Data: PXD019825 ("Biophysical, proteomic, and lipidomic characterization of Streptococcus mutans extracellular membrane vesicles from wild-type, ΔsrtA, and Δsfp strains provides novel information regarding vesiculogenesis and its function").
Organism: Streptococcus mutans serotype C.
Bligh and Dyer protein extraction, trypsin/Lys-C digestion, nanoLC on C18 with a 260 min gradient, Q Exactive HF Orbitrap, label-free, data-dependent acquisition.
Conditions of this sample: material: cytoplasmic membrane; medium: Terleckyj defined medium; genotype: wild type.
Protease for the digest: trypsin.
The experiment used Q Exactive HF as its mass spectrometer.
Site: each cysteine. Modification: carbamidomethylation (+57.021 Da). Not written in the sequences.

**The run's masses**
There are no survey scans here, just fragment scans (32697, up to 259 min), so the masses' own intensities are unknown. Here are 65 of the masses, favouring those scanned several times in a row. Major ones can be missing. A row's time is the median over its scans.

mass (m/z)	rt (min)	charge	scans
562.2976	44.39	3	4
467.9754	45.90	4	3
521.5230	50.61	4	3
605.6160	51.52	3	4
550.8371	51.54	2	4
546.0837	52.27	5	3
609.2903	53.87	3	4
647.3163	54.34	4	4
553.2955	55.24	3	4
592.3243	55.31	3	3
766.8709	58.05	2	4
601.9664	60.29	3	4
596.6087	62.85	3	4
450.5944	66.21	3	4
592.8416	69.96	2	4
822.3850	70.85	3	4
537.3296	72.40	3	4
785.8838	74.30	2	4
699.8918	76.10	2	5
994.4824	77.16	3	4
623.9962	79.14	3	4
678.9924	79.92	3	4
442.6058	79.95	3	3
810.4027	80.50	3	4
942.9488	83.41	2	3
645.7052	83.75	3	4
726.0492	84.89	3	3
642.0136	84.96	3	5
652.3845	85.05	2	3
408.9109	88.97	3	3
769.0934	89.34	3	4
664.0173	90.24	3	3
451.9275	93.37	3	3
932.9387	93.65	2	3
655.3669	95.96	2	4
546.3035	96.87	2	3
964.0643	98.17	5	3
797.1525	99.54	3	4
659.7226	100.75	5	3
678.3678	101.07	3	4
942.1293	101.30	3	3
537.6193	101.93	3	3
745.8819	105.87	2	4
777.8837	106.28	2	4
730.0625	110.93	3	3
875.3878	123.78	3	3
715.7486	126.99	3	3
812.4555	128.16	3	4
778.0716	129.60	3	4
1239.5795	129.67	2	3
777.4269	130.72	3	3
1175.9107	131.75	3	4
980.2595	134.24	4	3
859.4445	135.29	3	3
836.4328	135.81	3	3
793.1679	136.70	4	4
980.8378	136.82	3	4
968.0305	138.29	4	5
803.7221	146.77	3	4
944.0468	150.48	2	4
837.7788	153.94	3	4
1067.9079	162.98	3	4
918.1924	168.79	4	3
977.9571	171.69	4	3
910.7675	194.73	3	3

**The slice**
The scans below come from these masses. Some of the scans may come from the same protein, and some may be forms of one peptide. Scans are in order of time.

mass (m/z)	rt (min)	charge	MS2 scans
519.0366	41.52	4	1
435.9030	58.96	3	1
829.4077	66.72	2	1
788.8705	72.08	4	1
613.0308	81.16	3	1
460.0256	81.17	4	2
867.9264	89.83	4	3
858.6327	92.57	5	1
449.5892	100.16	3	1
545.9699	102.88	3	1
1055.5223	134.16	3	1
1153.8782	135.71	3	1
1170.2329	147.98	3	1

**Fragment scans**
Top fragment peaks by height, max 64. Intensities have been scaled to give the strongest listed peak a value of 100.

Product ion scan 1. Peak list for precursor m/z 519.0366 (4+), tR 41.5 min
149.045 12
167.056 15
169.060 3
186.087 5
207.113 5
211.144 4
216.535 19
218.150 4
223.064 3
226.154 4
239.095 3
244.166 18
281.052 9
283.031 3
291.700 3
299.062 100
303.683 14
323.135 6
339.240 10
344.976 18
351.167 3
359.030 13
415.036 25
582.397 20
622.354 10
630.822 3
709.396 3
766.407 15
Leading candidate: ANQAYVDLHGTAHLPLKPK 60%
Source protein: carbonic anhydrase (IGS65_006230, A0AAX1K1F6), if the peptide is right
Peak annotations: b2-NH3 = 169.06 | b2 = 186.09 | y2-H2O = 226.15 | y2 = 244.17 | y5(2+) = 291.70 | y5 = 582.40

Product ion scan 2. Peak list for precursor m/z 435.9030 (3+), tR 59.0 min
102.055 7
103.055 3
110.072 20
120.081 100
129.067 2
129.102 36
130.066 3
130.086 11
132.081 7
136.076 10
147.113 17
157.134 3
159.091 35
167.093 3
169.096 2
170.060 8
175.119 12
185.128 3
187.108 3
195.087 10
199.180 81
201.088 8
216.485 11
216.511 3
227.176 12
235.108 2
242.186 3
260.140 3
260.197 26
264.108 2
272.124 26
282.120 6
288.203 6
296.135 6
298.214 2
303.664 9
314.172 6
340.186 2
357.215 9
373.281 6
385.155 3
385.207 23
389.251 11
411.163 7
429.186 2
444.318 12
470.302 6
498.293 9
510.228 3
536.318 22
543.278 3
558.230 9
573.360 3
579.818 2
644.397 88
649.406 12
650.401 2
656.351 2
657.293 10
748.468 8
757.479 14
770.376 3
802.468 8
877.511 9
Leading candidate: FSGHEVIFTLR 99%
Source protein: 3-dehydroquinate dehydratase (aroD, Q8DUW4)
Peak annotations: imm. E = 102.06 | imm. H = 110.07 | imm. F = 120.08 | y1 = 175.12 | b2 = 235.11 | internal SGH-H2O = 264.11 | internal SGH = 282.12 | y2 = 288.20 | y3 = 389.25 | internal SGHE = 411.16 | b4 = 429.19 | y4 = 536.32 | b5 = 558.23 | y10(2+) = 579.82 | y5 = 649.41 | b6 = 657.29 | y6 = 748.47 | b7 = 770.38 | y7 = 877.51
Likely co-fragmented peptide: LIAEALLK, 2+, precursor 435.79. Ions: y1 = 147.11 | b2 = 227.18 | y2 = 260.20 | b3 = 298.21 | y3 = 373.28 | y4 = 444.32 | b5 = 498.29 | y5 = 573.36 | y6 = 644.40 | y7 = 757.48

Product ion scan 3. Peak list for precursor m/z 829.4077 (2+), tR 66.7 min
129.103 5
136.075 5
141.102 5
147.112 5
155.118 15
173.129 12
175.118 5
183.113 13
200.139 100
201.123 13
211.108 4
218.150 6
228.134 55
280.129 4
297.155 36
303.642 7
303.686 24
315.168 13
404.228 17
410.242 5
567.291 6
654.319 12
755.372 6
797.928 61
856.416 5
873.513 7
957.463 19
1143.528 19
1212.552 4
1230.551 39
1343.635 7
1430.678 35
Leading candidate: NISLSGETTTSYWAK 99%
Source protein: Membrane carboxypeptidase, penicillin-binding protein 1b (pbp1b, Q8DS45)
Peak annotations: y1-H2O = 129.10 | imm. Y = 136.08 | y1 = 147.11 | a2 = 200.14 | y2-NH3 = 201.12 | b2-NH3 = 211.11 | y2 = 218.15 | b2 = 228.13 | b3-H2O = 297.16 | b3 = 315.17 | y3 = 404.23 | b4-H2O = 410.24 | y4 = 567.29 | y5 = 654.32 | y6 = 755.37 | y7 = 856.42 | y8 = 957.46 | y10 = 1143.53 | y11-H2O = 1212.55 | y11 = 1230.55 | y12 = 1343.64 | y13 = 1430.68

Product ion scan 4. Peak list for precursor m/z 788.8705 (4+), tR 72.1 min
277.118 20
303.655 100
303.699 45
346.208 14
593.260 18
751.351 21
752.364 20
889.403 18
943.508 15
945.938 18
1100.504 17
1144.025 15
Leading candidate: DFKRPQASQTDSHDYLYYSVFEEAQK 60%
Source protein: Membrane carboxypeptidase, penicillin-binding protein 1b (pbp1b, Q8DS45), if the peptide is right
Peak annotations: y3 = 346.21 | y6 = 751.35

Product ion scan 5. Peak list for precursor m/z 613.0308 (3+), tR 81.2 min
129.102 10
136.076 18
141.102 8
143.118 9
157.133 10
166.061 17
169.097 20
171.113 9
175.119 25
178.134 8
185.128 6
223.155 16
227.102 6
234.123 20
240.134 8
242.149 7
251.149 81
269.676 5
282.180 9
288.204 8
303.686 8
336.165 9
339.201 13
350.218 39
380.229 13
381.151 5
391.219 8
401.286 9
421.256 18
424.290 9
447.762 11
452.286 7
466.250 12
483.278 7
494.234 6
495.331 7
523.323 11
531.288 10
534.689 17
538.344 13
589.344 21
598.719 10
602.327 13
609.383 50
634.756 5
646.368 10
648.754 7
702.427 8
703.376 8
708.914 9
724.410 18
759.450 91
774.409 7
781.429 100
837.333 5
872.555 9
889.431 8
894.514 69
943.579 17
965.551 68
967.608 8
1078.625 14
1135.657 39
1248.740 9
Leading candidate: LHVAPALGLALGDAHILR 99%
Source protein: carbonic anhydrase (IGS65_006230, A0AAX1K1F6)
Peak annotations: internal AP-CO = 141.10 | internal VA-CO = 143.12 | internal AL-CO = 157.13 | internal AP = 169.10 | internal VA = 171.11 | y1 = 175.12 | internal AL = 185.13 | a2 = 223.16 | internal APA = 240.13 | internal ALG = 242.15 | b2 = 251.15 | y4(2+) = 269.68 | internal PAL = 282.18 | y2 = 288.20 | internal VAPA = 339.20 | b3 = 350.22 | b8(2+) = 380.23 | internal GDAH = 381.15 | y7(2+) = 391.22 | y3 = 401.29 | b4 = 421.26 | y8(2+) = 447.76 | internal PALGL = 452.29 | y9(2+) = 483.28 | internal PALGLA = 523.32 | y4 = 538.34 | b6 = 589.34 | y5 = 609.38 | b7 = 702.43 | y14(2+) = 708.91 | y6 = 724.41 | b8 = 759.45 | y7 = 781.43 | y8 = 894.51 | b10 = 943.58 | y9 = 965.55 | y10 = 1078.63 | y11 = 1135.66 | y12 = 1248.74

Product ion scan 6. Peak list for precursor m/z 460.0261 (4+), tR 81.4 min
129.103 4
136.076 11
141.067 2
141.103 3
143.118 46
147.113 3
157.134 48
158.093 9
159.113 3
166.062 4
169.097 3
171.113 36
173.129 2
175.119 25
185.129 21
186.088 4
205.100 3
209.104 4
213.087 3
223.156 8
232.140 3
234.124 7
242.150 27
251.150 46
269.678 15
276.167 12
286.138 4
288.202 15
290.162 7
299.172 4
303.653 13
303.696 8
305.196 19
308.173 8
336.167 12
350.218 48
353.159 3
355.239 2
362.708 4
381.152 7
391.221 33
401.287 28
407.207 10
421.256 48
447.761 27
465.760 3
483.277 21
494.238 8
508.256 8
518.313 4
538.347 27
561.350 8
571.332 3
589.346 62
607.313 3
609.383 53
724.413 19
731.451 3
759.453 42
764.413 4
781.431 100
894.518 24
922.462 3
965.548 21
Same neutral mass as scan 5, at another charge and at about the same time. The peaks in common include that scan's y5, y6, y7, y7(2+), y8, y8(2+), y9 and y9(2+).
Leading candidate: LHVAPALGLALGDAHILR 99%
Source protein: carbonic anhydrase (IGS65_006230, A0AAX1K1F6)
Peak annotations: internal AP-CO = 141.10 | internal VA-CO = 143.12 | internal AL-CO = 157.13 | y1-NH3 = 158.09 | internal AP = 169.10 | internal VA = 171.11 | y1 = 175.12 | internal AL = 185.13 | internal AH = 209.10 | a2 = 223.16 | internal ALG = 242.15 | b2 = 251.15 | y4(2+) = 269.68 | internal LGD = 286.14 | y2 = 288.20 | y5(2+) = 305.20 | internal HVA = 308.17 | b3 = 350.22 | y6(2+) = 362.71 | internal GDAH = 381.15 | y7(2+) = 391.22 | y3 = 401.29 | b4 = 421.26 | y8(2+) = 447.76 | y9(2+) = 483.28 | b5 = 518.31 | y4 = 538.35 | a6 = 561.35 | b6-H2O = 571.33 | b6 = 589.35 | y5 = 609.38 | y6 = 724.41 | b8 = 759.45 | y7-NH3 = 764.41 | y7 = 781.43 | y8 = 894.52 | y9 = 965.55

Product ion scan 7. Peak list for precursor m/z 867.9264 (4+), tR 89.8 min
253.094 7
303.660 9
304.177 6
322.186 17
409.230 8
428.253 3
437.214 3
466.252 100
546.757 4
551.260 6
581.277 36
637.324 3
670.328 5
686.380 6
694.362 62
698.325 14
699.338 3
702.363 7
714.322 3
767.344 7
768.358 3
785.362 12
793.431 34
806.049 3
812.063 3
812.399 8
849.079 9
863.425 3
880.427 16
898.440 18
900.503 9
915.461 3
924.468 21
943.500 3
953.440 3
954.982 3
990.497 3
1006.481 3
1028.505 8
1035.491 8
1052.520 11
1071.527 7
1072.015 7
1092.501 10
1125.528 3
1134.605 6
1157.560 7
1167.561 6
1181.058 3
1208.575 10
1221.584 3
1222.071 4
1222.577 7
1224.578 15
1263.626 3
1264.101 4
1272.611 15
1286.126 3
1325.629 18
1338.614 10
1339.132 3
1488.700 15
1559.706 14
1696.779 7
Leading candidate: unknown

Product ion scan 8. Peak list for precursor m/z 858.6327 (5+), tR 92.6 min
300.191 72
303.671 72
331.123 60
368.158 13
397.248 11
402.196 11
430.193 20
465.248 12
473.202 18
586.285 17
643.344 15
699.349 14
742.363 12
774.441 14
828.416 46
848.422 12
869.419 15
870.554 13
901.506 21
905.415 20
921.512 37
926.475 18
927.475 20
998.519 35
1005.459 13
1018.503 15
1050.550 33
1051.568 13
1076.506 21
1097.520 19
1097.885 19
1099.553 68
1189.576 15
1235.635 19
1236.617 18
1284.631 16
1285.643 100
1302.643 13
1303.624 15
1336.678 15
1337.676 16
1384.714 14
Leading candidate: SLVISEQQLGTSEIVVLHHTDCGAQTFTNAEFTEQLKR selected as M+2 40%; SLVISEQ[+0.9840]QLGTSEIVVLHHTDCGAQTFTNAEFTEQLKR selected as M+1 5%; SLVISEQQ[+0.9840]LGTSEIVVLHHTDCGAQTFTNAEFTEQLKR selected as M+1 5%
The 1 Da shift has two readings: isotope or deamidation.
Source protein: carbonic anhydrase (IGS65_006230, A0AAX1K1F6), if the peptide is right
Peak annotations, assuming the first: b3 = 300.19 | y6 = 774.44 | y14-NH3(2+) = 848.42 | y7 = 921.51 | y8 = 1050.55 | y10 = 1235.64 | y11 = 1336.68 | y11 iso1 = 1337.68

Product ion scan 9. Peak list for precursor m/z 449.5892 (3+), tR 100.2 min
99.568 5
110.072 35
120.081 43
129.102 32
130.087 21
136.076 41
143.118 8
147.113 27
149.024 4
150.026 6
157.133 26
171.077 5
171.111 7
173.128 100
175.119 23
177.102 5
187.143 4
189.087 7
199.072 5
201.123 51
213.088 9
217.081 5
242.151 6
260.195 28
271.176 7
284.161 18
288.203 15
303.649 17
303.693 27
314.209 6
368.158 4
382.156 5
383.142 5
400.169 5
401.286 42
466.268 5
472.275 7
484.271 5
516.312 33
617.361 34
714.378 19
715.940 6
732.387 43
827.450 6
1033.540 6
Leading candidate: SIISTIDTDLLR 99%
Source protein: Membrane carboxypeptidase, penicillin-binding protein 1b (pbp1b, Q8DS45)
Peak annotations: internal ST-H2O = 171.08 | a2 = 173.13 | y1 = 175.12 | internal ST = 189.09 | internal DT-H2O = 199.07 | b2 = 201.12 | internal DT = 217.08 | y2-NH3 = 271.18 | y2 = 288.20 | b3 = 314.21 | y3 = 401.29 | b5-H2O = 484.27 | y4 = 516.31 | y5 = 617.36 | y6-H2O = 714.38 | y6 = 732.39 | y7-H2O = 827.45 | y9 = 1033.54

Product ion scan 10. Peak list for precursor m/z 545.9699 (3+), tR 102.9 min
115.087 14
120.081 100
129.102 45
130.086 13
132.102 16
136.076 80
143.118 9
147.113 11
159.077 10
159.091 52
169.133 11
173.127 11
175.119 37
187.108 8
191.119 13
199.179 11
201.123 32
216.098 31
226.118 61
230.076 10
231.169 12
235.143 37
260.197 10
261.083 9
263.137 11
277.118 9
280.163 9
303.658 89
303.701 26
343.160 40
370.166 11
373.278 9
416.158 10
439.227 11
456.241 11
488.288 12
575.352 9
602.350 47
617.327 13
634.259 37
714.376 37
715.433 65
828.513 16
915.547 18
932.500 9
Leading candidate: VYSQATASILNDLLK 99%
Source protein: Membrane carboxypeptidase, penicillin-binding protein 1b (pbp1b, Q8DS45)
Peak annotations: y1-H2O = 129.10 | y1-NH3 = 130.09 | imm. Y = 136.08 | y1 = 147.11 | a2 = 235.14 | y2 = 260.20 | b2 = 263.14 | internal LND = 343.16 | y3 = 373.28 | internal ILND = 456.24 | y5 = 602.35 | y6 = 715.43 | y7 = 828.51 | y8 = 915.55

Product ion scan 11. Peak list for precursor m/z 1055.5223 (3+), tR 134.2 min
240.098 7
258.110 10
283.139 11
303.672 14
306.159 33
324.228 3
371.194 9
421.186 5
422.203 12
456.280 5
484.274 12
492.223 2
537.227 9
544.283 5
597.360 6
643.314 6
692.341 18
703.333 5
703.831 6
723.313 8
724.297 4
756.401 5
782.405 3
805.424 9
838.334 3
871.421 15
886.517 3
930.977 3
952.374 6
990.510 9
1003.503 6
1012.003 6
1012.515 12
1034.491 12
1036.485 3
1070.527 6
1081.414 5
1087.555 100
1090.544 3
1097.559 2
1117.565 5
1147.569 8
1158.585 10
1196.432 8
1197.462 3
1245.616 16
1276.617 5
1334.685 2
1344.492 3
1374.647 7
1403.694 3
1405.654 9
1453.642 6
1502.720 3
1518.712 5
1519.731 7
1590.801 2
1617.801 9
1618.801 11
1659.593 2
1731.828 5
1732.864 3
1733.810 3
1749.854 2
Leading candidate: LAADLIGSSWTFASLEQESAPGQISLADMR 90%
Source protein: 3-dehydroquinate dehydratase (aroD, Q8DUW4)
Peak annotations: internal EQ-H2O = 240.10 | internal EQ = 258.11 | internal PGQ = 283.14 | y2 = 306.16 | b4 = 371.19 | y3 = 421.19 | a5 = 456.28 | b5 = 484.27 | y4 = 492.22 | y10(2+) = 544.28 | b6 = 597.36 | y6 = 692.34 | y7 = 805.42 | y9 = 990.51 | y10-NH3 = 1070.53 | y10 = 1087.56 | b11-H2O = 1097.56 | y11 = 1158.59 | y12 = 1245.62 | y13 = 1374.65 | y14 = 1502.72

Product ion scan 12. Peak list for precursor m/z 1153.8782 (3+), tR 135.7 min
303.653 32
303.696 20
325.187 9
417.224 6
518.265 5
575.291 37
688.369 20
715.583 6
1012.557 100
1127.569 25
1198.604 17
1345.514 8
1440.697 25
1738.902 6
Leading candidate: MSGYNNNAQYMAYLVNAINQADPNILGTNQR selected as M+1 75%; MSGYNNNAQYMAYLVN[+0.9840]AINQADPNILGTNQR 5%
The 1 Da shift has two readings: isotope or deamidation.
Source protein: Membrane carboxypeptidase, penicillin-binding protein 1b (pbp1b, Q8DS45)
Peak annotations, assuming the first: internal PNI = 325.19 | y3 = 417.22 | y4 = 518.27 | y5 = 575.29 | y6 = 688.37 | y9 = 1012.56 | y10 = 1127.57 | y11 = 1198.60 | b12 = 1345.51 | y13 = 1440.70 | y16 = 1738.90

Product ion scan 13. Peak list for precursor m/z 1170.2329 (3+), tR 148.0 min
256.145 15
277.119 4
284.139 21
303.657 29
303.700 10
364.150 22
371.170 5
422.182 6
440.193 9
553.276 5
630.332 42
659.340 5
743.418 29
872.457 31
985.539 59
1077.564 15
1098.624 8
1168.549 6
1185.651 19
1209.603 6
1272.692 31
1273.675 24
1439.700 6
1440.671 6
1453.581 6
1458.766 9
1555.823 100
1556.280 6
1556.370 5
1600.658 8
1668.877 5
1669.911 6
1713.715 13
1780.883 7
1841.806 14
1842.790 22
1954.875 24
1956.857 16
Leading candidate: unassigned
Some peaks fit a peptide that may have been co-isolated: SFEFYNDANVEHFIQIPWSSIIEIGANVNR, 3+, precursor 1170.58. Ions: b3 = 364.15 | y6 = 630.33 | y7 = 743.42 | y8 = 872.46 | y9 = 985.54 | y10 = 1098.62 | y11 = 1185.65 | y12 = 1272.69 | y13 = 1458.77 | y14 = 1555.82 | b15 = 1841.81

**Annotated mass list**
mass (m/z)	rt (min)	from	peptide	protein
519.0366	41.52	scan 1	ANQAYVDLHGTAHLPLKPK (uncertain)	carbonic anhydrase (A0AAX1K1F6), if the peptide is right
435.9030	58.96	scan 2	FSGHEVIFTLR	aroD
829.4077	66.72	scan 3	NISLSGETTTSYWAK	pbp1b
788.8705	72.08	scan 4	DFKRPQASQTDSHDYLYYSVFEEAQK (uncertain)	pbp1b, if the peptide is right
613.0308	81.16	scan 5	LHVAPALGLALGDAHILR	carbonic anhydrase (A0AAX1K1F6)
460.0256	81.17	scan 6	LHVAPALGLALGDAHILR	carbonic anhydrase (A0AAX1K1F6)
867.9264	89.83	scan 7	unlabelled	-
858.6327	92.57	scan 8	SLVISEQQLGTSEIVVLHHTDCGAQTFTNAEFTEQLKR selected as M+2 (only a guess)	carbonic anhydrase (A0AAX1K1F6), if the peptide is right
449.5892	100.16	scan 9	SIISTIDTDLLR	pbp1b
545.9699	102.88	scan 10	VYSQATASILNDLLK	pbp1b
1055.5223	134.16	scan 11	LAADLIGSSWTFASLEQESAPGQISLADMR	aroD
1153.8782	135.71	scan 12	MSGYNNNAQYMAYLVNAINQADPNILGTNQR selected as M+1 (uncertain)	pbp1b
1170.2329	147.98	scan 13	unlabelled	-

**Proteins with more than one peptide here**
- Scans 2 and 11: 2 peptides of 3-dehydroquinate dehydratase (aroD, Q8DUW4). These scans cover residues 52-62 and 187-216 of its 225 residues.
- Scans 3, 9, 10 and 12: 4 peptides of Membrane carboxypeptidase, penicillin-binding protein 1b (pbp1b, Q8DS45). These scans cover residues 109-120, 602-616, 682-712 and 741-755 of its 784 residues. Scan 4 may belong here too.